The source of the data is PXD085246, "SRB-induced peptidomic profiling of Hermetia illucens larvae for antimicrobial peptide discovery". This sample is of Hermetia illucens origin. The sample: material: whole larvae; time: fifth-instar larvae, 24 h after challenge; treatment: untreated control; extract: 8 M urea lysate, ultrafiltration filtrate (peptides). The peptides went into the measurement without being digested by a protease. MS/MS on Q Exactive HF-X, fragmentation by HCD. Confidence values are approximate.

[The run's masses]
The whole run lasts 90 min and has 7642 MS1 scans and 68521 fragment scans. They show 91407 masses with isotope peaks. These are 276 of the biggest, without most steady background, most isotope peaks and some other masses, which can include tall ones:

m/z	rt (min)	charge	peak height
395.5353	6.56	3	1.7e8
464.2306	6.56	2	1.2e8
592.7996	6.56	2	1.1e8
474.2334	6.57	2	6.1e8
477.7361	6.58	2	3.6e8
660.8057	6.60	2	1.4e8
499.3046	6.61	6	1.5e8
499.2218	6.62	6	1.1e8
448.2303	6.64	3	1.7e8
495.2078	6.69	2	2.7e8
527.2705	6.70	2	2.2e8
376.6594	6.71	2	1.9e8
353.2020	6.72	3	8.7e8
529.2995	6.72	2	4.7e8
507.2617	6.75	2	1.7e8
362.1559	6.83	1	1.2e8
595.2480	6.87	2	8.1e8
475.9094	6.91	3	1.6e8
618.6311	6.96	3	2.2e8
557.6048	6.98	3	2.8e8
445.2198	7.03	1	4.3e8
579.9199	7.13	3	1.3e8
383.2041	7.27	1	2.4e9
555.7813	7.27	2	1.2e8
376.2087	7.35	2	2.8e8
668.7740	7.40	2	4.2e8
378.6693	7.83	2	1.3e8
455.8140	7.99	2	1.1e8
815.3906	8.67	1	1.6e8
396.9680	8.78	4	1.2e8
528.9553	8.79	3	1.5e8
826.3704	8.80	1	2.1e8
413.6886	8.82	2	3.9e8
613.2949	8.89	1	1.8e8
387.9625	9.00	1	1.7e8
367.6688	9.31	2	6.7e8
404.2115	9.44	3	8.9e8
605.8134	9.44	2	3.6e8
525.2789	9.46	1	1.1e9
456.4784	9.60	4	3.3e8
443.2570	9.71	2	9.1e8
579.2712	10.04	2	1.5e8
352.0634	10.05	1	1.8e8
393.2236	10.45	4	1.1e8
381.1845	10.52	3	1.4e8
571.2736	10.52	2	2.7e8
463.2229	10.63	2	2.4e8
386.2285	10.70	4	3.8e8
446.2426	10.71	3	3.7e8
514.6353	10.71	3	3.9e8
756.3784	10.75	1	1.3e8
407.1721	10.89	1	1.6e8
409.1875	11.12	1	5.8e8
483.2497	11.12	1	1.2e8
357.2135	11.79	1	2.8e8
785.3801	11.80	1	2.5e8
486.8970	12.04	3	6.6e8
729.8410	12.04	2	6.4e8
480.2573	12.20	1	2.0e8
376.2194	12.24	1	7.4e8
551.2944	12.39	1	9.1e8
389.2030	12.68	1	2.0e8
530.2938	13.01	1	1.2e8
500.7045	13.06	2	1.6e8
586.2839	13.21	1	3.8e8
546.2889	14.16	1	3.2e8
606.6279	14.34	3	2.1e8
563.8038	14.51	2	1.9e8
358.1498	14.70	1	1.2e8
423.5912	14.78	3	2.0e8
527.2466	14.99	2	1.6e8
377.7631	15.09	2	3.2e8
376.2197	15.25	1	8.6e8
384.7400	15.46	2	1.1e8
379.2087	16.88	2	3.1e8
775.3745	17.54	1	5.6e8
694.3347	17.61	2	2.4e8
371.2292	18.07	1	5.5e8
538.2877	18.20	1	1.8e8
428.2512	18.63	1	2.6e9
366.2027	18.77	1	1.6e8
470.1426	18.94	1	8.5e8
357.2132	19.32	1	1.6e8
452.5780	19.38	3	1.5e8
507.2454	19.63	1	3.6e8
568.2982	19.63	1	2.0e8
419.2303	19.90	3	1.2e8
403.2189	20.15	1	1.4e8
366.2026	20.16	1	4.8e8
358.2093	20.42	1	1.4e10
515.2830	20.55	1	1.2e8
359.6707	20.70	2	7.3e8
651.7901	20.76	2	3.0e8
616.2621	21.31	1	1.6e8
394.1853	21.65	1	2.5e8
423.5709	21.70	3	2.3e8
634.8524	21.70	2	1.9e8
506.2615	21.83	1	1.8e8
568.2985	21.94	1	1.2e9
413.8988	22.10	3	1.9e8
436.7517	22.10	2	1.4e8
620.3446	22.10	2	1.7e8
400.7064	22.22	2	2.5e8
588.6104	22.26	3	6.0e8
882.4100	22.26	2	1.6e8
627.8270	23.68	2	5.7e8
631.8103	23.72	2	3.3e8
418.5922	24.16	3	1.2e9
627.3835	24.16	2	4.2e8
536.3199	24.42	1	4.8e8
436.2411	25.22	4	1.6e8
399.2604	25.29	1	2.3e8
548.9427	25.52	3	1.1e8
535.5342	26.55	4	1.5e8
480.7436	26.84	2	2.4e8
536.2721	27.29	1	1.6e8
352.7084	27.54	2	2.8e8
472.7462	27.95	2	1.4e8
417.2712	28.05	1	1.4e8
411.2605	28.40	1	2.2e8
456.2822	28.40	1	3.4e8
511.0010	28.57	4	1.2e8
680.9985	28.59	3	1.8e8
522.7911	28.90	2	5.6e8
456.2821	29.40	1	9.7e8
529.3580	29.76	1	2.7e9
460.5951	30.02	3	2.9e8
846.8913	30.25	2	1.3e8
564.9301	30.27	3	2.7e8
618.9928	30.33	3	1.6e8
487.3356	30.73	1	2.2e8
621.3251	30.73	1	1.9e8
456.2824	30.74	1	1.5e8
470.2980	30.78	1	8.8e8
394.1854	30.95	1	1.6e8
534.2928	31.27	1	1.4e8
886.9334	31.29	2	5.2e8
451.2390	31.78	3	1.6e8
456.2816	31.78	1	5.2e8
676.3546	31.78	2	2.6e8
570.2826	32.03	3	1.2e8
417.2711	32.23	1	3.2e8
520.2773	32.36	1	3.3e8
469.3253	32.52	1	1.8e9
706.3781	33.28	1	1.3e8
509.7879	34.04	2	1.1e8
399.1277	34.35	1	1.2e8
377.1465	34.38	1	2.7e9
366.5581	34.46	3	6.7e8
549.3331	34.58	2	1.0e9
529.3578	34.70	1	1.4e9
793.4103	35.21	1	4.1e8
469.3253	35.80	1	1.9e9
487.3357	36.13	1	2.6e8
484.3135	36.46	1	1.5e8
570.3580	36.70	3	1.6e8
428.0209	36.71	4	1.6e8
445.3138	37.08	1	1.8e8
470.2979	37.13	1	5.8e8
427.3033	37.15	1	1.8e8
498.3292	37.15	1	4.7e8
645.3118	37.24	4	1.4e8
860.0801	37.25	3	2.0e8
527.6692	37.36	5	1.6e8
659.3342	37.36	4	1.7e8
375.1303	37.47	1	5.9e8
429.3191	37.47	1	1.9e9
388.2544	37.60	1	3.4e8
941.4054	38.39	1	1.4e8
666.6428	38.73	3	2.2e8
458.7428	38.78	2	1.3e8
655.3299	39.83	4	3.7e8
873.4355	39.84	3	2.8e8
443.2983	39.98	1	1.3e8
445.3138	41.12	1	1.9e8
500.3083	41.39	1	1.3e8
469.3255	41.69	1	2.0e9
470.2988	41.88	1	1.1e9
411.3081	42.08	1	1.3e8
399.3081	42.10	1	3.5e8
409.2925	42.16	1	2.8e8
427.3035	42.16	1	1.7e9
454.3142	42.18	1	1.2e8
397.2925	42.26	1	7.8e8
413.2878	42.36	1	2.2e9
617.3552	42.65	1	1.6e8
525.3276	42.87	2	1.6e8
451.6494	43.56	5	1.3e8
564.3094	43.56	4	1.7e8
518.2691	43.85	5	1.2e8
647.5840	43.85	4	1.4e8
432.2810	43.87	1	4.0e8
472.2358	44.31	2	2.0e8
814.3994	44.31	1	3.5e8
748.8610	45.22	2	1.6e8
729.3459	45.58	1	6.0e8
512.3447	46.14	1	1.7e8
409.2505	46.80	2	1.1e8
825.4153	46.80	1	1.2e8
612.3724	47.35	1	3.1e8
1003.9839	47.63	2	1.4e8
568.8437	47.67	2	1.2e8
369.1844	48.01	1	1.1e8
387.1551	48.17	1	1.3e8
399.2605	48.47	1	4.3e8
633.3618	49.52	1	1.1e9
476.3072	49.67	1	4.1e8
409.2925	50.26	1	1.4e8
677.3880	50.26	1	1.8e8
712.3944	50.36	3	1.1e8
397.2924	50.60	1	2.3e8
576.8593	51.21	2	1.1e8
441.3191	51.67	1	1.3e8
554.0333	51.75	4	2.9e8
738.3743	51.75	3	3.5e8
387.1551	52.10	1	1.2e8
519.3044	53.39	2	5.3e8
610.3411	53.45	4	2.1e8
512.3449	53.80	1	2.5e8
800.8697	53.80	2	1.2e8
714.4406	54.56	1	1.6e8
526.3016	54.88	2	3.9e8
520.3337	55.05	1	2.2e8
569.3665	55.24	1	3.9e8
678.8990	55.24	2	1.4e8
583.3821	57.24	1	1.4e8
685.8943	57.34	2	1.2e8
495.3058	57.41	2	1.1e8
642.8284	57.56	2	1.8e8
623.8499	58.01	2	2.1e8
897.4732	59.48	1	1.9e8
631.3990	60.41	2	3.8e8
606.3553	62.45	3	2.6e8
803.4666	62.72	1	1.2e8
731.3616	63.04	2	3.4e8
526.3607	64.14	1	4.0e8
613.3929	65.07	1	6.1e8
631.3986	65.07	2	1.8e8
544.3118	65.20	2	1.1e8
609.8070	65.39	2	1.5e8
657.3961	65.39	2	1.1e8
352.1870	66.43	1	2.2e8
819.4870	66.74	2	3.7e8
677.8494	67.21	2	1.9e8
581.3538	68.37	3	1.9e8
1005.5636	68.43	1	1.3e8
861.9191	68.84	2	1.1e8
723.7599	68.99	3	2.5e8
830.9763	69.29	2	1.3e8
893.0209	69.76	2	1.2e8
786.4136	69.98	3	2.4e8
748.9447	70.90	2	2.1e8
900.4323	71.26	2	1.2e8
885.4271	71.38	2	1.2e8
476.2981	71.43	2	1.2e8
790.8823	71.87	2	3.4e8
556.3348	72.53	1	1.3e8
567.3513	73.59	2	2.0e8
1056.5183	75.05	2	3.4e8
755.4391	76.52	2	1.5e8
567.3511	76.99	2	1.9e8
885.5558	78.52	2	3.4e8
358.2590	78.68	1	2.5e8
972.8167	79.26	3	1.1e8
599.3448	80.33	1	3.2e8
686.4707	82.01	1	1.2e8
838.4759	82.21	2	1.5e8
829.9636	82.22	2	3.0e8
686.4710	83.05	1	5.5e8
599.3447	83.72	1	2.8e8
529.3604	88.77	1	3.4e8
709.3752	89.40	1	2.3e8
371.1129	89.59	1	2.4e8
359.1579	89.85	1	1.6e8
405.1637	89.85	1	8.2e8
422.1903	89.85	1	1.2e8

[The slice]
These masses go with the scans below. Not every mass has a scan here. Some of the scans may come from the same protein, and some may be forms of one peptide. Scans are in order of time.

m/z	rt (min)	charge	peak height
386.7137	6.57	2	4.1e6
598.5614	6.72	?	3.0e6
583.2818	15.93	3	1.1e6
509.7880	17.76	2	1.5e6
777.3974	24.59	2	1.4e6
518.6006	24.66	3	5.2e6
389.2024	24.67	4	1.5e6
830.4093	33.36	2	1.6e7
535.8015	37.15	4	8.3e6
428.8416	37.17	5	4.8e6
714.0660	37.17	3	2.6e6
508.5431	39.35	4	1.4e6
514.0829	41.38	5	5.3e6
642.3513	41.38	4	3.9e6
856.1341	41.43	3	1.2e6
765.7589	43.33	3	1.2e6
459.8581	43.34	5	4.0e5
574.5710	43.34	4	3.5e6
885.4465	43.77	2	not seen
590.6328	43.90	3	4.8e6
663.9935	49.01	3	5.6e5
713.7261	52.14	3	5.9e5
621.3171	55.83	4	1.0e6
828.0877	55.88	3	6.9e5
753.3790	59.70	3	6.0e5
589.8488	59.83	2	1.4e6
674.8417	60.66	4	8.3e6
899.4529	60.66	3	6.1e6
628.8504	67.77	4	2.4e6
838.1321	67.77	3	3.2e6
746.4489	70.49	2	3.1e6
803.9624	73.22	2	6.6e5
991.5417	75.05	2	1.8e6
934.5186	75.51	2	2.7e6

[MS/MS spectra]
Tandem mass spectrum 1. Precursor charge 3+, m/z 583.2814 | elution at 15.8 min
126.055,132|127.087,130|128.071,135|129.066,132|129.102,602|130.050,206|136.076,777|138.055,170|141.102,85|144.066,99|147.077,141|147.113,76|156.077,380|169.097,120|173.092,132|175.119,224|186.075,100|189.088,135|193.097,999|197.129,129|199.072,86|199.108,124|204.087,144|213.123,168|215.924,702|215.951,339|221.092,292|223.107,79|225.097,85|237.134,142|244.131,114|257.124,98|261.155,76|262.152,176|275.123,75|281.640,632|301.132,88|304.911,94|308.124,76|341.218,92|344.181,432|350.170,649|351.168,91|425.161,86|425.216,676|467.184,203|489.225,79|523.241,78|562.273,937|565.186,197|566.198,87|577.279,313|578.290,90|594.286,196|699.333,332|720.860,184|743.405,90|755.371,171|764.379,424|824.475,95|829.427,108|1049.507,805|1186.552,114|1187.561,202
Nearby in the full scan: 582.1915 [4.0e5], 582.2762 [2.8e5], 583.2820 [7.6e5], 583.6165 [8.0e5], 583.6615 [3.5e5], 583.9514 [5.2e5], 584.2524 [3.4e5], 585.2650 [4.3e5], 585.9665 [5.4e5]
Candidate peptides: {"GYSPRPIYDHHYSR": "99%"}
Source protein: Myofilin (HERILL_LOCUS15006, A0A7R8V4S6)
Ion assignments: imm(Y) = 136.076, y1 = 175.119, a2 = 193.097, b2 = 221.092, y2 = 262.152, internal-HH = 275.123, y4++ = 281.640, internal-HY = 301.132, b3 = 308.124, y5++ = 350.170, y3 = 425.216, y4 = 562.273, parent-H2O+++ = 577.279, y9++ = 594.286, y5 = 699.333, y11++ = 720.860, y12-H2O++ = 755.371, y12++ = 764.379, b9 = 1049.507, b10 = 1186.552, y9 = 1187.561

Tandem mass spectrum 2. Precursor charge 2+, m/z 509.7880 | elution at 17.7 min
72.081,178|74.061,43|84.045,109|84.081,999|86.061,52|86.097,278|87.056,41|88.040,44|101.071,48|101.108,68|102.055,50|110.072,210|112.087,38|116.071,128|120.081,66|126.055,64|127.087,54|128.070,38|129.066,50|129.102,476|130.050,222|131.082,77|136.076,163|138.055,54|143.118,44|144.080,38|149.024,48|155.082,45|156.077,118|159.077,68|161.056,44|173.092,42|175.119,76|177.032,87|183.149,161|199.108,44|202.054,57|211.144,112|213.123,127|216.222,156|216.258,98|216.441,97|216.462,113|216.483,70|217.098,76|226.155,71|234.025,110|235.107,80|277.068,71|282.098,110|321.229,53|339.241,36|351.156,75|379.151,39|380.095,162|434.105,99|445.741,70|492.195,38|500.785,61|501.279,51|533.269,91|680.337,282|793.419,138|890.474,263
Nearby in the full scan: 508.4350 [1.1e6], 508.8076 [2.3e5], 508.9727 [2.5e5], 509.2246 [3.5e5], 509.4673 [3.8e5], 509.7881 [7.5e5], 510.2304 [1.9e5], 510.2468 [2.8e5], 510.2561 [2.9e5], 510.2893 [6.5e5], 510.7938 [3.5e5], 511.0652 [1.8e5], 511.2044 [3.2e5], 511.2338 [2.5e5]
Candidate peptides: {"KPLFAESAR": "99%"}
Source protein: Myofilin (HERILL_LOCUS15006, A0A7R8V4S6)
Ion assignments: imm(E-H2O) = 84.045, imm(K-NH3) = 84.081, imm(L/I) = 86.097, a1 = 101.108, imm(E) = 102.055, imm(R-NH3) = 112.087, imm(F) = 120.081, y1 = 175.119, b2 = 226.155, b3-H2O = 321.229, b3 = 339.241, y8++ = 445.741, parent-H2O++ = 500.785, parent-NH3++ = 501.279, y5 = 533.269, y6 = 680.337, y7 = 793.419, y8 = 890.474

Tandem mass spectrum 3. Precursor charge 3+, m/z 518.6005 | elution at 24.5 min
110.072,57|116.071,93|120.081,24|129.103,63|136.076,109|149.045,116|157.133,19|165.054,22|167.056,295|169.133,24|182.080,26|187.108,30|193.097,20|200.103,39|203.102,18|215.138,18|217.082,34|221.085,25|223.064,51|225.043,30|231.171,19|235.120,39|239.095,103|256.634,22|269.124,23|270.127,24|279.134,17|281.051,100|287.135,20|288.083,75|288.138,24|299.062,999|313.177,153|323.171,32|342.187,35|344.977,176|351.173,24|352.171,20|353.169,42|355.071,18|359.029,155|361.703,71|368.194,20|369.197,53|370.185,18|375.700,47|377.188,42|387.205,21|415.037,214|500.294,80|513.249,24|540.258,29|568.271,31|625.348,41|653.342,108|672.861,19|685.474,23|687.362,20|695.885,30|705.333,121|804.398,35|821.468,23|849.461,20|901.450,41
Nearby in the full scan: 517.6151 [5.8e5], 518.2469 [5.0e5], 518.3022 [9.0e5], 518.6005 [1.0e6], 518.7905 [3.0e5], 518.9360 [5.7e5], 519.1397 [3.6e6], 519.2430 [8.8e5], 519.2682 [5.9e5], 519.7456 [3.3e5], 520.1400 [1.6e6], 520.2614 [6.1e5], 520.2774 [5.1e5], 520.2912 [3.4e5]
Candidate peptides: {"GYRYLPVHRETY": "99%"}
Source protein: Myofilin (HERILL_LOCUS15006, A0A7R8V4S6)
Ion assignments: imm(H) = 110.072, imm(Y) = 136.076, y1 = 182.080, a2 = 193.097, y5++ = 353.169, b6++ = 375.700, b3 = 377.188, b4 = 540.258, y4 = 568.271, a5 = 625.348, b5 = 653.342, y5 = 705.333, y6 = 804.398, a7 = 821.468, b7 = 849.461, y7 = 901.450

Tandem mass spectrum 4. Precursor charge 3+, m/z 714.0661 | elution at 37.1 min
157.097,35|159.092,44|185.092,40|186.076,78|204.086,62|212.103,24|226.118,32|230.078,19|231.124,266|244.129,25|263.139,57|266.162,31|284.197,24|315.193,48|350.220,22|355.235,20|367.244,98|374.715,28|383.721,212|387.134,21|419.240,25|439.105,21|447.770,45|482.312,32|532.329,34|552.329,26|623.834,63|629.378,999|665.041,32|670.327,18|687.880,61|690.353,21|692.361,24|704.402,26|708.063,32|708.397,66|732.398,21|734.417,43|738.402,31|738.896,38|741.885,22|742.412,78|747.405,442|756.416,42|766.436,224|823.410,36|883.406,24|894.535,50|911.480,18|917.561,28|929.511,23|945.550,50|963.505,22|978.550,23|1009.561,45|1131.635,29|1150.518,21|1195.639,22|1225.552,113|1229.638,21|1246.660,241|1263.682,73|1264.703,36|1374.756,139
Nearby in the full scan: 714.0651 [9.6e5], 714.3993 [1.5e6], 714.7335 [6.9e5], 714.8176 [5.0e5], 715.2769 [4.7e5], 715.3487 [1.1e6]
Candidate peptides: {"SPVKRTYLWDKHPIRPF": "99%"}
Source protein: Myofilin (HERILL_LOCUS15006, A0A7R8V4S6)
Ion assignments: a2 = 157.097, imm(W) = 159.092, b2 = 185.092, internal-DK = 244.129, y2 = 263.139, internal-KH = 266.162, y5++ = 315.193, internal-PIR = 367.244, y6++ = 383.721, y3 = 419.240, y7++ = 447.770, y4 = 532.329, b10++ = 623.834, y5 = 629.378, b11++ = 687.880, parent-H2O+++ = 708.063, parent-NH3+++ = 708.397, b12-H2O++ = 747.405, b12++ = 756.416, y6 = 766.436, y7 = 894.535, a8 = 917.561, b8 = 945.550, y15++ = 978.550, y8 = 1009.561, b9 = 1131.635, y9 = 1195.639, b10-NH3 = 1229.638, b10 = 1246.660, b11 = 1374.756

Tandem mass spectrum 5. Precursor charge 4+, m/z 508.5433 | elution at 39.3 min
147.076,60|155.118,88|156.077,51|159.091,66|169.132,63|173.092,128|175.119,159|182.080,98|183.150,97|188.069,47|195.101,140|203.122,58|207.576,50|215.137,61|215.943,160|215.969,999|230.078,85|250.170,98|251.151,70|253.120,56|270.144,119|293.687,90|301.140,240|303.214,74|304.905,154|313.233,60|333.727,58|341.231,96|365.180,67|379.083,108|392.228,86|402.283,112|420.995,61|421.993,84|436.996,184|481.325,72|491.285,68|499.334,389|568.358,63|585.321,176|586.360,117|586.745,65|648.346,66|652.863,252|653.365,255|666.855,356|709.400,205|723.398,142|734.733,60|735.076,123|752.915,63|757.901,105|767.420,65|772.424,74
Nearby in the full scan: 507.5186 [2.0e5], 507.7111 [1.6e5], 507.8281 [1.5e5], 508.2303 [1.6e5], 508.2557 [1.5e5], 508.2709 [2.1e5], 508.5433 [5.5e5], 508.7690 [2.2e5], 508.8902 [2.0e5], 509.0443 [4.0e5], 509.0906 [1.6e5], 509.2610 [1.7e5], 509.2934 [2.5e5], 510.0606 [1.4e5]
Candidate peptides: {"RALPPYLRDSYLSPVKR": "99%"}
Source protein: Myofilin (HERILL_LOCUS15006, A0A7R8V4S6)
Ion assignments: y1 = 175.119, y4++ = 250.170, y5++ = 293.687, y2 = 303.214, a3 = 313.233, b3 = 341.231, y3 = 402.283, y4-H2O = 481.325, y4 = 499.334, y5-H2O = 568.358, b10++ = 585.321, y5 = 586.360, b11++ = 666.855, b12++ = 723.398, b13-H2O++ = 757.901

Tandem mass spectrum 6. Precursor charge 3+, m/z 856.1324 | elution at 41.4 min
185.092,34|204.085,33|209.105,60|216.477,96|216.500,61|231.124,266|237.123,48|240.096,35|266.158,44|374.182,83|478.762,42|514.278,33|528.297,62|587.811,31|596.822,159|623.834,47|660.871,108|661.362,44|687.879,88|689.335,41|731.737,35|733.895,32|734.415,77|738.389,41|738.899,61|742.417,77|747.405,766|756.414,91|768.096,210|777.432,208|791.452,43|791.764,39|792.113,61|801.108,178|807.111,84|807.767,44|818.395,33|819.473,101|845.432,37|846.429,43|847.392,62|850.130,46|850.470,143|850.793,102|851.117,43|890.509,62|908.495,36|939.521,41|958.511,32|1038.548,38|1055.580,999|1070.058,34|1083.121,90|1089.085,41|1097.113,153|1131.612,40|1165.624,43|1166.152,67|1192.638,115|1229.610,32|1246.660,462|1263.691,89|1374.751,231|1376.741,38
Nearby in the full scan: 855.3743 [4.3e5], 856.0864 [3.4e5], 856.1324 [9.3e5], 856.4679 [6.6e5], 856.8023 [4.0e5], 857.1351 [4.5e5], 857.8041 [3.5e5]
Against scan 4, the neutral mass is about 426.20 Da heavier. Recurring here: that scan's b2, b9, b10, b10++, b11, b11++ and b12++. Moved by the same mass, divided by the ion's charge: scan 4's y2 to 689.335 (y6 here), y3 to 845.432 (y7 here), y4 to 958.511 (y8 here), y5 to 1055.580 (y9 here), y5++ to 528.297 (y9++ here).
Candidate peptides: {"SPVKRTYLWDKHPIRPFAHAF": "99%"}
Source protein: Myofilin (HERILL_LOCUS15006, A0A7R8V4S6)
Ion assignments: b2 = 185.092, internal-AH = 209.105, y2 = 237.123, y3 = 374.182, y9++ = 528.297, y10++ = 596.822, b10++ = 623.834, y11++ = 660.871, b11++ = 687.879, y6 = 689.335, b12-H2O++ = 747.405, b12++ = 756.414, y7 = 845.432, parent-H2O+++ = 850.130, parent-NH3+++ = 850.470, b15++ = 939.521, y8 = 958.511, y9-NH3 = 1038.548, y9 = 1055.580, b18++ = 1097.113, b9 = 1131.612, b19++ = 1165.624, y10 = 1192.638, b10 = 1246.660, b11 = 1374.751

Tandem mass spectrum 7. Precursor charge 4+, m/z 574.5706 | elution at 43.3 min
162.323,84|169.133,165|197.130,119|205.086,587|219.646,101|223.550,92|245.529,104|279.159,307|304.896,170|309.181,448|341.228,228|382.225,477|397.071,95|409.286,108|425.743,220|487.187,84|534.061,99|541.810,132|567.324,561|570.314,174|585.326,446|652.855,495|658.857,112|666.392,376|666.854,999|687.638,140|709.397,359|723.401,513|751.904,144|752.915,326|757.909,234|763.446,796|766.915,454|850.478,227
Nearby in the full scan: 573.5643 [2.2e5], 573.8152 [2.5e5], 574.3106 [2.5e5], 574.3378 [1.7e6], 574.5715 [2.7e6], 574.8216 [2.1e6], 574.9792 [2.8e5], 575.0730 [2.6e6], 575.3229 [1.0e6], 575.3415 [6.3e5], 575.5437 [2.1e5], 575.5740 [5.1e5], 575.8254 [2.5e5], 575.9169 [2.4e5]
Against scan 5, this peptide measures about 264.11 Da heavier. Recurring here: scan 5's b3, b10++, b11++ and b12++. Shifted by that mass, divided by the ion's charge: that scan's y2 to 567.324 (y4 here), y3 to 666.392 (y5 here), y4 to 763.446 (y6 here), y4++ to 382.225 (y6++ here), y5 to 850.478 (y7 here).
Candidate peptides: {"RALPPYLRDSYLSPVKRTY": "99%"}
Source protein: Myofilin (HERILL_LOCUS15006, A0A7R8V4S6)
Ion assignments: internal-PV-CO = 169.133, internal-PV = 197.130, b4++ = 219.646, b3 = 341.228, y6++ = 382.225, y7++ = 425.743, b9++ = 541.810, y4 = 567.324, parent-NH3++++ = 570.314, b10++ = 585.326, y5 = 666.392, b11++ = 666.854, b12++ = 723.401, b13-H2O++ = 757.909, y6 = 763.446, b13++ = 766.915, y7 = 850.478

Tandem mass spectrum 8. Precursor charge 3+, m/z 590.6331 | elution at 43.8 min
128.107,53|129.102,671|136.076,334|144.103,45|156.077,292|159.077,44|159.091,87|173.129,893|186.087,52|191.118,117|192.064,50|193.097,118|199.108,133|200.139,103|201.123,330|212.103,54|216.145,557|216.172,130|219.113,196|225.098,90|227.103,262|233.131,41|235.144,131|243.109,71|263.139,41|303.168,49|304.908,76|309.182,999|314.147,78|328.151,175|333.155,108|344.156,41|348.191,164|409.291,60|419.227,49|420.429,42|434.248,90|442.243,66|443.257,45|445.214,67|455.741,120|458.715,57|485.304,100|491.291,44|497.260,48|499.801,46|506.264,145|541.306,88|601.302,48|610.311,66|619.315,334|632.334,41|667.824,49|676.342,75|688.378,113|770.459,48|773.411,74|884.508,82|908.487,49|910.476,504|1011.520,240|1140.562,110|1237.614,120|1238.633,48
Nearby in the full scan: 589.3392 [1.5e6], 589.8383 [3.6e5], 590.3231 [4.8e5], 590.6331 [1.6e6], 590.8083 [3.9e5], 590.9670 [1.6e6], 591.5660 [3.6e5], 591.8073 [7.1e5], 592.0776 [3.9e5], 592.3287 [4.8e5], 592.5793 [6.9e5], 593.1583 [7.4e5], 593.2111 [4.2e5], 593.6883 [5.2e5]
Candidate peptides: {"SIFANPETPAERITSH": "99%"}
Source protein: Myofilin (HERILL_LOCUS15006, A0A7R8V4S6)
Ion assignments: y1 = 156.077, a2 = 173.129, b2 = 201.123, y2-H2O = 225.098, y2 = 243.109, internal-PET = 328.151, internal-FAN = 333.155, y3 = 344.156, b3 = 348.191, b4 = 419.227, y8++ = 455.741, y9-H2O++ = 497.260, y9++ = 506.264, y11-H2O++ = 610.311, y11++ = 619.315, y12-NH3++ = 667.824, y12++ = 676.342, y8 = 910.476, y9 = 1011.520, y10 = 1140.562, y11 = 1237.614

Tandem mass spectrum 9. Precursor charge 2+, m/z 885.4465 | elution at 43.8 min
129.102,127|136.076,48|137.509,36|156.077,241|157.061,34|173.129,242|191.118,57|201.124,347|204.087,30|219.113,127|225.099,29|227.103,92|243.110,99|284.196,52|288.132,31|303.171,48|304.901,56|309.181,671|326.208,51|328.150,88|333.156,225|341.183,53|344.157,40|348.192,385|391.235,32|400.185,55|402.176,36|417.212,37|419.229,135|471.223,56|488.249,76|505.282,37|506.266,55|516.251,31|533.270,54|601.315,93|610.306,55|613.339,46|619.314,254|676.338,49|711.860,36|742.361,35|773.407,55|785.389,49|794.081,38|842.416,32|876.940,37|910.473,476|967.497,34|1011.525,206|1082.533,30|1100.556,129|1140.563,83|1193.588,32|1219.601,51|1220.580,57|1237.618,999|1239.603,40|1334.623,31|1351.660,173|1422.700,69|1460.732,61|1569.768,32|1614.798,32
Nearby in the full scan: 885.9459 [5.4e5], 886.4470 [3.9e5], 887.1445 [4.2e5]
Same neutral mass as scan 8, at another charge and at about the same time. The peaks in common include scan 8's y3, y8, y9, y9++, y10, y11, y11++ and y12++.
Candidate peptides: {"SIFANPETPAERITSH": "99%"}
Source protein: Myofilin (HERILL_LOCUS15006, A0A7R8V4S6)
Ion assignments: y1 = 156.077, a2 = 173.129, internal-FA-CO = 191.118, b2 = 201.124, internal-FA = 219.113, y2-H2O = 225.099, internal-PE = 227.103, y2 = 243.110, internal-PET = 328.150, internal-FAN = 333.156, y3 = 344.157, b3 = 348.192, a4 = 391.235, b4 = 419.229, y9++ = 506.266, b5-NH3 = 516.251, b5 = 533.270, y11-H2O++ = 610.306, y5 = 613.339, y11++ = 619.314, y12++ = 676.338, y13++ = 711.860, y14++ = 785.389, parent-NH3++ = 876.940, y8 = 910.473, y9 = 1011.525, y10 = 1140.563, y11-H2O = 1219.601, y11-NH3 = 1220.580, y11 = 1237.618, y12-NH3 = 1334.623, y12 = 1351.660, y13 = 1422.700, y14 = 1569.768, b15 = 1614.798

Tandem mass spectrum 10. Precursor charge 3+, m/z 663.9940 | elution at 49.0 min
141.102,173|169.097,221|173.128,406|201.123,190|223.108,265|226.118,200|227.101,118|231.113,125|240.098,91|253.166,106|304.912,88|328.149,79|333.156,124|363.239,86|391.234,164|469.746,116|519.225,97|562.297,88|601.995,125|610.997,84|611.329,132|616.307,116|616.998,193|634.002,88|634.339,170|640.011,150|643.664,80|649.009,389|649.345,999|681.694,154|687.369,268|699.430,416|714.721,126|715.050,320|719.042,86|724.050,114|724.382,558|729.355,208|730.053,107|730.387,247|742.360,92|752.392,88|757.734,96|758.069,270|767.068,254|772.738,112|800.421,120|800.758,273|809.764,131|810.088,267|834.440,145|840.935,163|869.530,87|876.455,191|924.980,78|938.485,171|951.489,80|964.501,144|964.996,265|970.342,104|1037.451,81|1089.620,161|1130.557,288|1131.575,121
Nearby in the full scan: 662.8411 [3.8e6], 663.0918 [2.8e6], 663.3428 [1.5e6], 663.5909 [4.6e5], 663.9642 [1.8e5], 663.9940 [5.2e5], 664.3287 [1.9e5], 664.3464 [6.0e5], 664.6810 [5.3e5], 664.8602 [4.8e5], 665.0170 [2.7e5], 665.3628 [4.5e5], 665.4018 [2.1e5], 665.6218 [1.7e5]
Relative to scan 9, this peptide measures about 220.08 Da heavier. The peaks in common include that scan's b2. Shifted by that mass, divided by the ion's charge: scan 9's y8 to 1130.557 (y10 here), y9++ to 616.307 (y11++ here), y11++ to 729.355 (y13++ here).
Candidate peptides: {"SIFANPETPAERITSHGY": "90%"}
Source protein: Myofilin (HERILL_LOCUS15006, A0A7R8V4S6)
Ion assignments: a2 = 173.128, b2 = 201.123, y11++ = 616.307, y13++ = 729.355, y10 = 1130.557

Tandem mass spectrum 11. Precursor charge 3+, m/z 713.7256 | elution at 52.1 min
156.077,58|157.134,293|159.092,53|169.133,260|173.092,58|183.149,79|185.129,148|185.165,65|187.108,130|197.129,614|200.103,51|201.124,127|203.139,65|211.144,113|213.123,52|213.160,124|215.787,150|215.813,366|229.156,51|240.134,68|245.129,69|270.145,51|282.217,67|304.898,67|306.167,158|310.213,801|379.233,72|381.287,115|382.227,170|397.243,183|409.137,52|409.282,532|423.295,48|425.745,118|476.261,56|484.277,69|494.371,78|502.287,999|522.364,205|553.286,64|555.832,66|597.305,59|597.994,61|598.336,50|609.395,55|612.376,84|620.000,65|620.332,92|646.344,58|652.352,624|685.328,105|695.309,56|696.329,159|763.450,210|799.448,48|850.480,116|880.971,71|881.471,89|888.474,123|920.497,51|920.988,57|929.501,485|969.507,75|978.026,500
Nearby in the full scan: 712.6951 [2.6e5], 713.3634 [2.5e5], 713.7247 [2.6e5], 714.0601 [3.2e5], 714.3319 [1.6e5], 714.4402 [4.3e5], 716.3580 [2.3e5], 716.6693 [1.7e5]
Against scan 7, the neutral mass is about 156.10 Da lighter. Shared peaks include that scan's y6, y6++, y7 and y7++. Moved by the same mass: that scan's b3 to 185.129 (b2 here).
Candidate peptides: {"ALPPYLRDSYLSPVKRTY": "90%"}
Source protein: Myofilin (HERILL_LOCUS15006, A0A7R8V4S6)
Ion assignments: a2 = 157.134, b2 = 185.129, b4 = 379.233, y6++ = 382.227, b7-H2O++ = 397.243, y7++ = 425.745, y15+++ = 620.000, y15+++ isotope = 620.332, y16+++ = 652.352, y6 = 763.450, y13++ = 799.448, y7 = 850.480, y14++ = 880.971, y14++ isotope = 881.471, y15-NH3++ = 920.988, y15++ = 929.501, y16-NH3++ = 969.507, y16++ = 978.026

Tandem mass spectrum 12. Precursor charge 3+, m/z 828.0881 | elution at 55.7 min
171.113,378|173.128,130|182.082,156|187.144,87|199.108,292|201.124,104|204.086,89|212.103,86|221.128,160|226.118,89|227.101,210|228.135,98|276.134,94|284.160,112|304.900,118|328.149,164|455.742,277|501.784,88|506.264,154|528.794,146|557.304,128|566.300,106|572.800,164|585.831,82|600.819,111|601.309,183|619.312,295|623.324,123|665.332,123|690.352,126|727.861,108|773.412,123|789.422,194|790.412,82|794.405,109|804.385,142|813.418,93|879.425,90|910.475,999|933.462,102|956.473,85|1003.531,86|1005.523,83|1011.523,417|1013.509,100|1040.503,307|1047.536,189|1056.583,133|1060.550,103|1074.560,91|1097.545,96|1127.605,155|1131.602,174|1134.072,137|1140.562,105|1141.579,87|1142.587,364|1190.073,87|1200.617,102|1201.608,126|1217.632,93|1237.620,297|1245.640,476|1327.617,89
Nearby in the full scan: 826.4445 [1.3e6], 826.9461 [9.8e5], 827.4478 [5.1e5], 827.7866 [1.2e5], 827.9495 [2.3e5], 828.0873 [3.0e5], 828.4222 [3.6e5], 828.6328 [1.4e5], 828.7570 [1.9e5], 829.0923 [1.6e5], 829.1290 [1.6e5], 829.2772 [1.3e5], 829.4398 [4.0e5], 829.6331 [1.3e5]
Relative to scan 9, this peptide measures about 712.36 Da heavier. Recurring here: that scan's y8, y9, y9++, y10, y11 and y11++. Shifted by that mass: scan 9's b3 to 1060.550 (b9 here), b4 to 1131.602 (b10 here), b5 to 1245.640 (b11 here).
Candidate peptides: {"TPPNFRSIFANPETPAERITSH": "90%"}
Source protein: Myofilin (HERILL_LOCUS15006, A0A7R8V4S6)
Ion assignments: a2 = 171.113, internal-SI-CO = 173.128, b2 = 199.108, internal-SI = 201.124, internal-PN = 212.103, internal-PE = 227.101, internal-PET = 328.149, y8++ = 455.742, y9++ = 506.264, b10-H2O++ = 557.304, b10++ = 566.300, y11++ = 619.312, b11++ = 623.324, b13-NH3++ = 727.861, y21+++ = 794.405, y7 = 813.418, y8 = 910.475, y9 = 1011.523, b18++ = 1013.509, b9 = 1060.550, b10 = 1131.602, y20-NH3++ = 1134.072, y10 = 1140.562, y20++ = 1142.587, y11 = 1237.620, b11 = 1245.640

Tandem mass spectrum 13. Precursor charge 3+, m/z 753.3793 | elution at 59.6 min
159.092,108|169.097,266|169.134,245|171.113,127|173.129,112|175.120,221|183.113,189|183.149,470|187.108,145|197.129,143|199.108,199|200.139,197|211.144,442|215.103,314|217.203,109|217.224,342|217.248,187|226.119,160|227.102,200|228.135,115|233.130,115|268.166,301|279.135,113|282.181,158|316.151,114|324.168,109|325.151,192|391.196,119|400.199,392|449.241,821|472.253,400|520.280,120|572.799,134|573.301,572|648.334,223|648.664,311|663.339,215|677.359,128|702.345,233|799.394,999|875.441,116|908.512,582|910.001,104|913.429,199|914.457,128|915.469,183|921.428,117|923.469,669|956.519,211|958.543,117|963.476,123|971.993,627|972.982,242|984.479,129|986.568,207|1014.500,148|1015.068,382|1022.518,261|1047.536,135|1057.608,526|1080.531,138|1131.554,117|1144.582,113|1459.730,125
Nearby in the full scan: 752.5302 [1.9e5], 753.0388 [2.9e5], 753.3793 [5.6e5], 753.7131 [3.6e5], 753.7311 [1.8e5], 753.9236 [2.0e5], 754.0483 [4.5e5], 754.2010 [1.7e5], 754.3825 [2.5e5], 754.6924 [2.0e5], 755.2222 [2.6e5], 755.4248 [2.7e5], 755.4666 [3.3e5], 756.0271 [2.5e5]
Candidate peptides: {"VDTPPNFRSIFANPETPAER": "99%"}
Source protein: Myofilin (HERILL_LOCUS15006, A0A7R8V4S6)
Ion assignments: y1 = 175.120, a2 = 187.108, b2 = 215.103, b3 = 316.151, y7-H2O++ = 391.196, y7++ = 400.199, y4 = 472.253, y5 = 573.301, y17+++ = 648.334, y17+++ isotope = 648.664, y6 = 702.345, y7 = 799.394, y8 = 913.429, y16-H2O++ = 914.457, y16++ = 923.469, y17-NH3++ = 963.476, y17++ = 971.993, y9 = 984.479, b9 = 1014.500, y18++ = 1022.518, y10 = 1131.554, b13 = 1459.730

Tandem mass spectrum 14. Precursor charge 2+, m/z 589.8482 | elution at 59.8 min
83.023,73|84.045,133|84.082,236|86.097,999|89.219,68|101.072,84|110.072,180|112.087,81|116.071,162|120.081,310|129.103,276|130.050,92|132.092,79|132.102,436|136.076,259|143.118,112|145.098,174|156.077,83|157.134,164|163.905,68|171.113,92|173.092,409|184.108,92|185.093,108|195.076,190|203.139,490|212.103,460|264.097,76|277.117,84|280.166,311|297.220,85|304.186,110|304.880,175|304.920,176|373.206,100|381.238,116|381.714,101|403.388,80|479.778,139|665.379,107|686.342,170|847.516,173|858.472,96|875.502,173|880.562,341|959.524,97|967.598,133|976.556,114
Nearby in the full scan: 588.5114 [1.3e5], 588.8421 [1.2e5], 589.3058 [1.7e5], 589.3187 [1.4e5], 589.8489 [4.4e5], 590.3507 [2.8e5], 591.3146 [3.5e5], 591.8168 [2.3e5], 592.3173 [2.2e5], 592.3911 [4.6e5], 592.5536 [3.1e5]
Candidate peptides: {"NPSPRLPITAI": "98%"}
Source protein: Myofilin (HERILL_LOCUS15006, A0A7R8V4S6)
Ion assignments: imm(L/I) = 86.097, imm(R-NH3) = 112.087, y1 = 132.102, internal-TA-CO = 145.098, internal-TA = 173.092, a2 = 184.108, internal-PS = 185.093, b2-NH3 = 195.076, y2 = 203.139, b2 = 212.103, y3 = 304.186, b7-NH3++ = 373.206, b7++ = 381.714, b9-H2O++ = 479.778, a8 = 847.516, b8 = 875.502, y8 = 880.562, b9-NH3 = 959.524, y9 = 967.598, b9 = 976.556

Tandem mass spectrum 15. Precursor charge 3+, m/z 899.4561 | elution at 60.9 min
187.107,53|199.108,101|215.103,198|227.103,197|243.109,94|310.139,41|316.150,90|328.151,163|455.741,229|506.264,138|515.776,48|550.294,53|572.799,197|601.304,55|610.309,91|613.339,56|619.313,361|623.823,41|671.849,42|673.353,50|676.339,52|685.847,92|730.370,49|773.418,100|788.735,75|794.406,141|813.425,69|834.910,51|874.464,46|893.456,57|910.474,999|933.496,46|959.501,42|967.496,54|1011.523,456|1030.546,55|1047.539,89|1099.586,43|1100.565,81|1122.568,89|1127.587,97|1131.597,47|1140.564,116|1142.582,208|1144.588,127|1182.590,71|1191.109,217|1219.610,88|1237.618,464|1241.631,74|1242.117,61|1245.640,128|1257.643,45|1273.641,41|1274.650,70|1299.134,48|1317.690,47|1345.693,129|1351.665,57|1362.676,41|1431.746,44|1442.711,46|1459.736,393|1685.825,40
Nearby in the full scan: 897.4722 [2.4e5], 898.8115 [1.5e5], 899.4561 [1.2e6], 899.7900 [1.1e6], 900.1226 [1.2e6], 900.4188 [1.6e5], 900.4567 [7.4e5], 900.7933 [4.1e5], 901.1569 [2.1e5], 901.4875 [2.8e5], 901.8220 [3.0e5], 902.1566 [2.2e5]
Against scan 12, this peptide measures about 214.10 Da heavier. Recurring here: that scan's y8++, y9, y9++, y10, y11, y11++, y20++ and y21+++. Moved by the same mass, divided by the ion's charge: scan 12's b9 to 1274.650 (b11 here), b10 to 1345.693 (b12 here), b10++ to 673.353 (b12++ here), b11 to 1459.736 (b13 here), b11++ to 730.370 (b13++ here).
Candidate peptides: {"VDTPPNFRSIFANPETPAERITSH": "99%"}
Source protein: Myofilin (HERILL_LOCUS15006, A0A7R8V4S6)
Ion assignments: a2 = 187.107, internal-TP = 199.108, b2 = 215.103, internal-PE = 227.103, y2 = 243.109, internal-PET-H2O = 310.139, b3 = 316.150, internal-PET = 328.151, y8++ = 455.741, y9++ = 506.264, y11-H2O++ = 610.309, y5 = 613.339, y11++ = 619.313, b12++ = 673.353, y12++ = 676.339, b13++ = 730.370, y21+++ = 794.406, y7 = 813.425, b15-NH3++ = 834.910, parent-H2O+++ = 893.456, y8 = 910.474, y9 = 1011.523, a10 = 1099.586, b10 = 1127.587, y10 = 1140.564, y20++ = 1142.582, y21-NH3++ = 1182.590, y21++ = 1191.109, y11-H2O = 1219.610, y11 = 1237.618, y22++ = 1241.631, b11 = 1274.650, y23++ = 1299.134, a12 = 1317.690, b12 = 1345.693, y12 = 1351.665, a13 = 1431.746, b13-NH3 = 1442.711, b13 = 1459.736, b15 = 1685.825

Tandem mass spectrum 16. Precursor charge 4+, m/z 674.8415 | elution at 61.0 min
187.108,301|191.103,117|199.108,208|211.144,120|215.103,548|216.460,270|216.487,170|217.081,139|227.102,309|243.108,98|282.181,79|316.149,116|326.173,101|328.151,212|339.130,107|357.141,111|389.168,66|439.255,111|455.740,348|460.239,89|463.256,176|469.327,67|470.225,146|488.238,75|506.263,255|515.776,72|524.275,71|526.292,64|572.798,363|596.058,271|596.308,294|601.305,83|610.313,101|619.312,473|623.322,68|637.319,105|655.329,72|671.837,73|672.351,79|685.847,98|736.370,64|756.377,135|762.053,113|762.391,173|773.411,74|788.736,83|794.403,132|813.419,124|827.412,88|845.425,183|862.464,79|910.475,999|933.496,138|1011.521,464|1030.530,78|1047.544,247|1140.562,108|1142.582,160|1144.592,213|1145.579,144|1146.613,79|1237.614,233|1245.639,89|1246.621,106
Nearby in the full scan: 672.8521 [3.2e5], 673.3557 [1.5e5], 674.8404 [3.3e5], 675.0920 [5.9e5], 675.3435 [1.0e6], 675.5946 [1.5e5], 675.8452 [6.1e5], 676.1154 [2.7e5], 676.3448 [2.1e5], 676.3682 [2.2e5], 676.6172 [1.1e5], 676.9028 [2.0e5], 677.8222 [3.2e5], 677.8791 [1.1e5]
The same neutral mass as scan 15, at another charge and at about the same time. Shared peaks include scan 15's y8++, y9, y9++, y10, y11, y11++, y20++ and y21+++.
Candidate peptides: {"VDTPPNFRSIFANPETPAERITSH": "90%"}
Source protein: Myofilin (HERILL_LOCUS15006, A0A7R8V4S6)
Ion assignments: a2 = 187.108, internal-TP = 199.108, b2 = 215.103, internal-DT = 217.081, internal-PE = 227.102, y2 = 243.108, b3 = 316.149, internal-PET = 328.151, y8++ = 455.740, y9++ = 506.263, y21++++ = 596.058, y5-NH3 = 596.308, y11++ = 619.312, y20+++ = 762.053, y20+++ isotope = 762.391, y21+++ = 794.403, y7 = 813.419, y8 = 910.475, y9 = 1011.521, y10 = 1140.562, y20++ = 1142.582, y11 = 1237.614

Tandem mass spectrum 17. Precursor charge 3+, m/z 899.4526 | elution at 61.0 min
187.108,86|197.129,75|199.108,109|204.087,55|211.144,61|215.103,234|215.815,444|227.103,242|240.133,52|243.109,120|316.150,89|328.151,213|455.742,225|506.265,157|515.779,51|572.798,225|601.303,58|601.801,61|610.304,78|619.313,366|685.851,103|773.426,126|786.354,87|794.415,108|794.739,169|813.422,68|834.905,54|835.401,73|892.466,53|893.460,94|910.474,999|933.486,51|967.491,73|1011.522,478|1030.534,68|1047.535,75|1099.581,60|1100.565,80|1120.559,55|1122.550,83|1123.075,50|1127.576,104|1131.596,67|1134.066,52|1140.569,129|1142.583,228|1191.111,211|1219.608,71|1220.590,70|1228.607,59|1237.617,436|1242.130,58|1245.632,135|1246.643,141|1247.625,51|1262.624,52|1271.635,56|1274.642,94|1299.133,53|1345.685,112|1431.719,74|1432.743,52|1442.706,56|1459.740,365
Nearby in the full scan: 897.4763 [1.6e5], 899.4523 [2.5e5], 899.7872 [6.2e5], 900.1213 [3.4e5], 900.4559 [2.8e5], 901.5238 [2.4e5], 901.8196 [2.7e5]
The same neutral mass as scan 16, at another charge and at about the same time. Shared peaks include scan 16's y8, y8++, y9, y9++, y10, y11, y11++ and y20++.
Candidate peptides: {"VDTPPNFRSIFANPETPAERITSH": "99%"}
Source protein: Myofilin (HERILL_LOCUS15006, A0A7R8V4S6)
Ion assignments: a2 = 187.108, internal-TP = 199.108, b2 = 215.103, internal-PE = 227.103, y2 = 243.109, b3 = 316.150, internal-PET = 328.151, y8++ = 455.742, y9++ = 506.265, y11-H2O++ = 610.304, y11++ = 619.313, y7 = 813.422, b15-NH3++ = 834.905, b15-NH3++ isotope = 835.401, y8-H2O = 892.466, y8 = 910.474, y9 = 1011.522, b20++ = 1120.559, y10-H2O = 1122.550, b10 = 1127.576, y20-NH3++ = 1134.066, y10 = 1140.569, y20++ = 1142.583, y21++ = 1191.111, y11-H2O = 1219.608, y11-NH3 = 1220.590, y11 = 1237.617, b23-NH3++ = 1262.624, b11 = 1274.642, y23++ = 1299.133, b12 = 1345.685, b13-NH3 = 1442.706, b13 = 1459.740

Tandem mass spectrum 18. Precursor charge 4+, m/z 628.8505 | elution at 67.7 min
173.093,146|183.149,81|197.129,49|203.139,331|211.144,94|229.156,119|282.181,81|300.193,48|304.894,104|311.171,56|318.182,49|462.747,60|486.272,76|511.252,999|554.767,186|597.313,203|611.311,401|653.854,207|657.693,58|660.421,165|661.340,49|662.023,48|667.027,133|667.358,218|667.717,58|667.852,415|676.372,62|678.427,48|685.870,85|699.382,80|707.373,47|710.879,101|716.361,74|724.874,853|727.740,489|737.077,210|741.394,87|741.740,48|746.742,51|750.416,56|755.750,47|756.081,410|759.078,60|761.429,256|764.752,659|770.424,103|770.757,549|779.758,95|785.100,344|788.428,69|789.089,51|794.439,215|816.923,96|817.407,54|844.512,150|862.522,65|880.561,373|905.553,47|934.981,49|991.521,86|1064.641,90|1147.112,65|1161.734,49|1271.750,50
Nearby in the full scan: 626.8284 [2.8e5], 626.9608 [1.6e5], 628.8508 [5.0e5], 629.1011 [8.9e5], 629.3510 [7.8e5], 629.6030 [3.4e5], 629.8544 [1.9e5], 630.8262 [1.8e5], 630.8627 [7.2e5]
Candidate peptides: {"AFRRNNFDSLLNPSPRLPITAI": "99%"}
Source protein: Myofilin (HERILL_LOCUS15006, A0A7R8V4S6)
Ion assignments: internal-TA = 173.093, internal-LP-CO = 183.149, y2 = 203.139, internal-LP = 211.144, b8++ = 511.252, b9++ = 554.767, b10++ = 611.311, b17+++ = 667.027, b17+++ isotope = 667.358, b11++ = 667.852, internal-PRLPIT = 678.427, b18+++ = 699.382, b12-NH3++ = 716.361, b12++ = 724.874, b19+++ = 737.077, b6-H2O = 741.394, b20+++ = 770.757, b21+++ = 794.439, b14++ = 816.923, y8 = 880.561, b16-NH3++ = 934.981, y10 = 1064.641, b20-NH3++ = 1147.112

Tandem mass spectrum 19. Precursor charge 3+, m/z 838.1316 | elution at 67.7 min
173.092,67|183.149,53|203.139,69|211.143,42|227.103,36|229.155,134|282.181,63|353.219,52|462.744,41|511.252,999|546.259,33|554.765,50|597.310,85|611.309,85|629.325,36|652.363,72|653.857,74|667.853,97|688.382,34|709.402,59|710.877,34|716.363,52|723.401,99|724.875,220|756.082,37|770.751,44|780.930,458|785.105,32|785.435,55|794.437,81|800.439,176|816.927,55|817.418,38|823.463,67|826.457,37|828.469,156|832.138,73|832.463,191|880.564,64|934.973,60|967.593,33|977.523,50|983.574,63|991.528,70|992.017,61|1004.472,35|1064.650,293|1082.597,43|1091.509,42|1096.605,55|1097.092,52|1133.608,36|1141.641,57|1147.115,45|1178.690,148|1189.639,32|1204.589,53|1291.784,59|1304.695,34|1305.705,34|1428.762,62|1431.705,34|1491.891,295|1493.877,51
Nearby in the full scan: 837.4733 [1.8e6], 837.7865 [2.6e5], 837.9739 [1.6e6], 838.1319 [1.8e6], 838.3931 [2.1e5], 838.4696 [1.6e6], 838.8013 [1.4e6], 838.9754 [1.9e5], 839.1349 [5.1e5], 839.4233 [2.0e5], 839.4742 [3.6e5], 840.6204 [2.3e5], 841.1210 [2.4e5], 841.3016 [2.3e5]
Same neutral mass as scan 18, in a different charge state and at about the same time. The peaks in common include scan 18's b8++, b9++, b10++, b11++, b12++, y2, y8 and y10.
Candidate peptides: {"AFRRNNFDSLLNPSPRLPITAI": "90%"}
Source protein: Myofilin (HERILL_LOCUS15006, A0A7R8V4S6)
Ion assignments: internal-TA = 173.092, internal-LP-CO = 183.149, y2 = 203.139, internal-LP = 211.143, b8++ = 511.252, b9-NH3++ = 546.259, b9++ = 554.765, b10++ = 611.309, b11++ = 667.853, b12-NH3++ = 716.363, b12++ = 724.875, parent-NH3+++ = 832.463, y8 = 880.564, b16-NH3++ = 934.973, y9 = 967.593, b8-NH3 = 1004.472, y10 = 1064.650, b9-NH3 = 1091.509, b20-NH3++ = 1147.115, y11 = 1178.690, b10-NH3 = 1204.589, y12 = 1291.784, b12-NH3 = 1431.705, y14 = 1491.891

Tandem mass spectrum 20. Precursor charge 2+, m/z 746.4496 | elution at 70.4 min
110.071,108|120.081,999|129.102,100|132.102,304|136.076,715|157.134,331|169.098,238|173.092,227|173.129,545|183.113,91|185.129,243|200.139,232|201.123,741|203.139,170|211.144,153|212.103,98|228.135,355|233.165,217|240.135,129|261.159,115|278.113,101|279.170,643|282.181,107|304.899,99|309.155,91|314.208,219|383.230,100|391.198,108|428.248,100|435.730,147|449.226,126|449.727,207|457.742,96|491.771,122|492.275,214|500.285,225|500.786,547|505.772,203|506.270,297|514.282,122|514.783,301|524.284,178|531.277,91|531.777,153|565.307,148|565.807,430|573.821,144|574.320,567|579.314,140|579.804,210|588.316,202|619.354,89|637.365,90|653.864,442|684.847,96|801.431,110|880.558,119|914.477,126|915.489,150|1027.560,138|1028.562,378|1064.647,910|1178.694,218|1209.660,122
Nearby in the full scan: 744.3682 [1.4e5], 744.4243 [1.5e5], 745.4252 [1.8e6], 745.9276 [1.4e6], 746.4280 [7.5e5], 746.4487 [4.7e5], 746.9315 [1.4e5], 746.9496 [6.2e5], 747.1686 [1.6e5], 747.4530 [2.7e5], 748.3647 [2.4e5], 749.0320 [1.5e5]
Compared with scan 14, this peptide measures about 313.20 Da heavier. Shared peaks include scan 14's y1, y2 and y8.
Candidate peptides: {"SLLNPSPRLPITAI": "90%"}
Source protein: Myofilin (HERILL_LOCUS15006, A0A7R8V4S6)
Ion assignments: y1 = 132.102, a2 = 173.129, b2-H2O = 183.113, y2-H2O = 185.129, b2 = 201.123, y2 = 203.139, b3 = 314.208, internal-PITA = 383.230, b4 = 428.248, y8 = 880.558, y10 = 1064.647, y11 = 1178.694

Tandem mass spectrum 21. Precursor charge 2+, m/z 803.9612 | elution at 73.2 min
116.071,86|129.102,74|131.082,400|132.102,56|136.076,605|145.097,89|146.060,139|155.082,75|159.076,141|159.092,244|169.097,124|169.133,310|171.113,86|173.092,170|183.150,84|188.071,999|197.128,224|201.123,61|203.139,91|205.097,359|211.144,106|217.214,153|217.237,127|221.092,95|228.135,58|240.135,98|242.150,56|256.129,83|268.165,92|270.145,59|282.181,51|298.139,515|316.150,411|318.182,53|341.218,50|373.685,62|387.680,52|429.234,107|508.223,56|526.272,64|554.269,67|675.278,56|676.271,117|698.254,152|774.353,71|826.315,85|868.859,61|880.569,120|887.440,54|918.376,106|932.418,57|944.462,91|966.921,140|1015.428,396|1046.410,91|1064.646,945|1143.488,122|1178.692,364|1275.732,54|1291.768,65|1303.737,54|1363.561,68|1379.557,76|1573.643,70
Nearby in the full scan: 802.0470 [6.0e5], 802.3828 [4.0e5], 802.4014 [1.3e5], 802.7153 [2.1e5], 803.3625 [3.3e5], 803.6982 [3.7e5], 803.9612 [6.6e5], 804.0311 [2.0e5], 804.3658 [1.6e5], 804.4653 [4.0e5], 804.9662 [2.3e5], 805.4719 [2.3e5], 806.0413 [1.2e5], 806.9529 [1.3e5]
Against scan 20, the neutral mass is about 115.02 Da heavier. The peaks in common include that scan's y1, y2, y8, y10 and y11. Shifted by that mass: scan 20's b2 to 316.150 (b3 here), b3 to 429.234 (b4 here).
Candidate peptides: {"DSLLNPSPRLPITAI": "99%"}
Source protein: Myofilin (HERILL_LOCUS15006, A0A7R8V4S6)
Ion assignments: y1 = 132.102, y2 = 203.139, b3-H2O = 298.139, b3 = 316.150, internal-LLN = 341.218, b4 = 429.234, y8 = 880.569, y10 = 1064.646, y11 = 1178.692, y12 = 1291.768, b12 = 1303.737

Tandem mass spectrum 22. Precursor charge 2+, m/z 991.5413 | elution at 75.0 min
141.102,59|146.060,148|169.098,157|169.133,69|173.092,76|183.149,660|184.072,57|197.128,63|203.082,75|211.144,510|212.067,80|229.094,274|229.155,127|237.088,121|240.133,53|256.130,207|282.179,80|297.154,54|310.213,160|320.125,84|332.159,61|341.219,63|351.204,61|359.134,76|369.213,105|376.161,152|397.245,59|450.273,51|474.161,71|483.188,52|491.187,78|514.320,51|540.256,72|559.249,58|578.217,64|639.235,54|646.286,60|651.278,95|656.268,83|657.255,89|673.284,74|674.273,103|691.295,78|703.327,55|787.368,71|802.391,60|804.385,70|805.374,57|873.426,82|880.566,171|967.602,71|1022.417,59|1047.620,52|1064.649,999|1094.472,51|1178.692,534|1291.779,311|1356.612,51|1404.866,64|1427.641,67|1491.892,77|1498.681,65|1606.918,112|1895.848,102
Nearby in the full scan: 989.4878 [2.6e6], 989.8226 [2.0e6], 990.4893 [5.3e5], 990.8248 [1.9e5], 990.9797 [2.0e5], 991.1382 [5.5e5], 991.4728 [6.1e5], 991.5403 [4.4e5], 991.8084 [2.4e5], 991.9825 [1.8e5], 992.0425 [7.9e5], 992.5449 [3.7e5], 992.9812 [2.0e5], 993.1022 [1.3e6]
Compared with scan 21, the neutral mass is about 375.16 Da heavier. The peaks in common include scan 21's y8, y10, y11 and y12. Shifted by that mass: scan 21's b3 to 691.295 (b6 here), b4 to 804.385 (b7 here).
Candidate peptides: {"NNFDSLLNPSPRLPITAI": "99%"}
Source protein: Myofilin (HERILL_LOCUS15006, A0A7R8V4S6)
Ion assignments: internal-TA = 173.092, internal-LP-CO = 183.149, internal-LP = 211.144, b2-NH3 = 212.067, b2 = 229.094, internal-LLN = 341.219, b3-NH3 = 359.134, b3 = 376.161, b4-NH3 = 474.161, b4 = 491.187, y5 = 514.320, b5 = 578.217, b6-H2O = 673.284, b6-NH3 = 674.273, b6 = 691.295, b7-NH3 = 787.368, b7 = 804.385, y8 = 880.566, y9 = 967.602, y10-NH3 = 1047.620, y10 = 1064.649, y11 = 1178.692, y12 = 1291.779, y13 = 1404.866, y14 = 1491.892, y15 = 1606.918

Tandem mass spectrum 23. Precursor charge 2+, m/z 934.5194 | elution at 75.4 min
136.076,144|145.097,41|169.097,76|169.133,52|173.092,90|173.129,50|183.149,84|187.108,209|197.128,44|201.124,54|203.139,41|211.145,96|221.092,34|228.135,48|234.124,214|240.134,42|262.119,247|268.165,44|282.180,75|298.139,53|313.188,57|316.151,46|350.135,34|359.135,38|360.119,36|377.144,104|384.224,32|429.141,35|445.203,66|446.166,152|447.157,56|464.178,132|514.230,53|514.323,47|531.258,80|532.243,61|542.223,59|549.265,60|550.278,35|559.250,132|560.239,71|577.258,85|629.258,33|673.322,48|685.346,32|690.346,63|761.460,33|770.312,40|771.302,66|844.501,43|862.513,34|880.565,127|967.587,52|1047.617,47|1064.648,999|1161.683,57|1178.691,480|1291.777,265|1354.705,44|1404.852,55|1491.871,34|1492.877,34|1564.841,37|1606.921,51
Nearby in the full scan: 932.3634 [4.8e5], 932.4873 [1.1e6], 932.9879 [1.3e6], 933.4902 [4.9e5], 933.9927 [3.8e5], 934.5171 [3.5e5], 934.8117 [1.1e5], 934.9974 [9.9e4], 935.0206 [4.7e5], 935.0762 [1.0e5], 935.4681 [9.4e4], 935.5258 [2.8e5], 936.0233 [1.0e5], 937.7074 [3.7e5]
Relative to scan 22, this peptide measures about 114.04 Da lighter. Shared peaks include that scan's y8, y9, y10, y11, y12, y13, y14 and y15. Shifted by that mass: scan 22's b3 to 262.119 (b2 here), b4 to 377.144 (b3 here), b5 to 464.178 (b4 here), b6 to 577.258 (b5 here), b7 to 690.346 (b6 here).
Candidate peptides: {"NFDSLLNPSPRLPITAI": "99%"}
Source protein: Myofilin (HERILL_LOCUS15006, A0A7R8V4S6)
Ion assignments: internal-TA-CO = 145.097, internal-TA = 173.092, internal-SL-CO = 173.129, internal-LP-CO = 183.149, internal-SL = 201.124, y2 = 203.139, internal-LP = 211.145, internal-LN = 228.135, a2 = 234.124, b2 = 262.119, internal-DSL-H2O = 298.139, internal-DSL = 316.151, internal-FDS = 350.135, b3-H2O = 359.135, b3-NH3 = 360.119, b3 = 377.144, b4-H2O = 446.166, b4-NH3 = 447.157, b4 = 464.178, y5 = 514.323, a5 = 549.265, b5-H2O = 559.250, b5-NH3 = 560.239, b5 = 577.258, b6-NH3 = 673.322, b6 = 690.346, y8 = 880.565, y9 = 967.587, y10-NH3 = 1047.617, y10 = 1064.648, y11 = 1178.691, y12 = 1291.777, b12 = 1354.705, y13 = 1404.852, y14 = 1491.871, y14 isotope = 1492.877, b14 = 1564.841, y15 = 1606.921

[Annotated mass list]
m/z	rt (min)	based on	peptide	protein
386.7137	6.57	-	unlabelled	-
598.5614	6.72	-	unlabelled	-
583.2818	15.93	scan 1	GYSPRPIYDHHYSR	Myofilin (A0A7R8V4S6)
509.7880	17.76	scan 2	KPLFAESAR	Myofilin (A0A7R8V4S6)
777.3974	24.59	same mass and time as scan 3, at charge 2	GYRYLPVHRETY	Myofilin (A0A7R8V4S6)
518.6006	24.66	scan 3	GYRYLPVHRETY	Myofilin (A0A7R8V4S6)
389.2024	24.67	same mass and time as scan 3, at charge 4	GYRYLPVHRETY	Myofilin (A0A7R8V4S6)
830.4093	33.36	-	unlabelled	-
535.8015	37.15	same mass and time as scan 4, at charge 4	SPVKRTYLWDKHPIRPF	Myofilin (A0A7R8V4S6)
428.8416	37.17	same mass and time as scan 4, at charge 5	SPVKRTYLWDKHPIRPF	Myofilin (A0A7R8V4S6)
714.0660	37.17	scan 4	SPVKRTYLWDKHPIRPF	Myofilin (A0A7R8V4S6)
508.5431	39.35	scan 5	RALPPYLRDSYLSPVKR	Myofilin (A0A7R8V4S6)
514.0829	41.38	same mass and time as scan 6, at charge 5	SPVKRTYLWDKHPIRPFAHAF	Myofilin (A0A7R8V4S6)
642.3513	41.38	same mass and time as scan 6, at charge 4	SPVKRTYLWDKHPIRPFAHAF	Myofilin (A0A7R8V4S6)
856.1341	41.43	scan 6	SPVKRTYLWDKHPIRPFAHAF	Myofilin (A0A7R8V4S6)
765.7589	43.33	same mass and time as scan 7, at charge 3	RALPPYLRDSYLSPVKRTY	Myofilin (A0A7R8V4S6)
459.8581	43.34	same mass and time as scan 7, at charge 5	RALPPYLRDSYLSPVKRTY	Myofilin (A0A7R8V4S6)
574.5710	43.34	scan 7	RALPPYLRDSYLSPVKRTY	Myofilin (A0A7R8V4S6)
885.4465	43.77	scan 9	SIFANPETPAERITSH	Myofilin (A0A7R8V4S6)
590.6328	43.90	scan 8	SIFANPETPAERITSH	Myofilin (A0A7R8V4S6)
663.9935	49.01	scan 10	SIFANPETPAERITSHGY	Myofilin (A0A7R8V4S6)
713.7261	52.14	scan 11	ALPPYLRDSYLSPVKRTY	Myofilin (A0A7R8V4S6)
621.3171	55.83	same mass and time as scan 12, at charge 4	TPPNFRSIFANPETPAERITSH	Myofilin (A0A7R8V4S6)
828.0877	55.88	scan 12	TPPNFRSIFANPETPAERITSH	Myofilin (A0A7R8V4S6)
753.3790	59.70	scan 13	VDTPPNFRSIFANPETPAER	Myofilin (A0A7R8V4S6)
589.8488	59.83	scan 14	NPSPRLPITAI	Myofilin (A0A7R8V4S6)
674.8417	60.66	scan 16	VDTPPNFRSIFANPETPAERITSH	Myofilin (A0A7R8V4S6)
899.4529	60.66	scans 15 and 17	VDTPPNFRSIFANPETPAERITSH	Myofilin (A0A7R8V4S6)
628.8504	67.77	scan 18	AFRRNNFDSLLNPSPRLPITAI	Myofilin (A0A7R8V4S6)
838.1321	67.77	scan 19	AFRRNNFDSLLNPSPRLPITAI	Myofilin (A0A7R8V4S6)
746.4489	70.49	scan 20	SLLNPSPRLPITAI	Myofilin (A0A7R8V4S6)
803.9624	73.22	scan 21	DSLLNPSPRLPITAI	Myofilin (A0A7R8V4S6)
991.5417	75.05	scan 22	NNFDSLLNPSPRLPITAI	Myofilin (A0A7R8V4S6)
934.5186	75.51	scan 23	NFDSLLNPSPRLPITAI	Myofilin (A0A7R8V4S6)

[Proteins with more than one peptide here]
- Scans 1, 2, 3, 4, 5, 6, 7, 8, 9, 10, 11, 12, 13, 14, 15, 16, 17, 18, 19, 20, 21, 22 and 23: 19 peptides of Myofilin (HERILL_LOCUS15006, A0A7R8V4S6). These scans cover residues 53-102, 154-162, 271-292 and 313-345 of its 345 residues.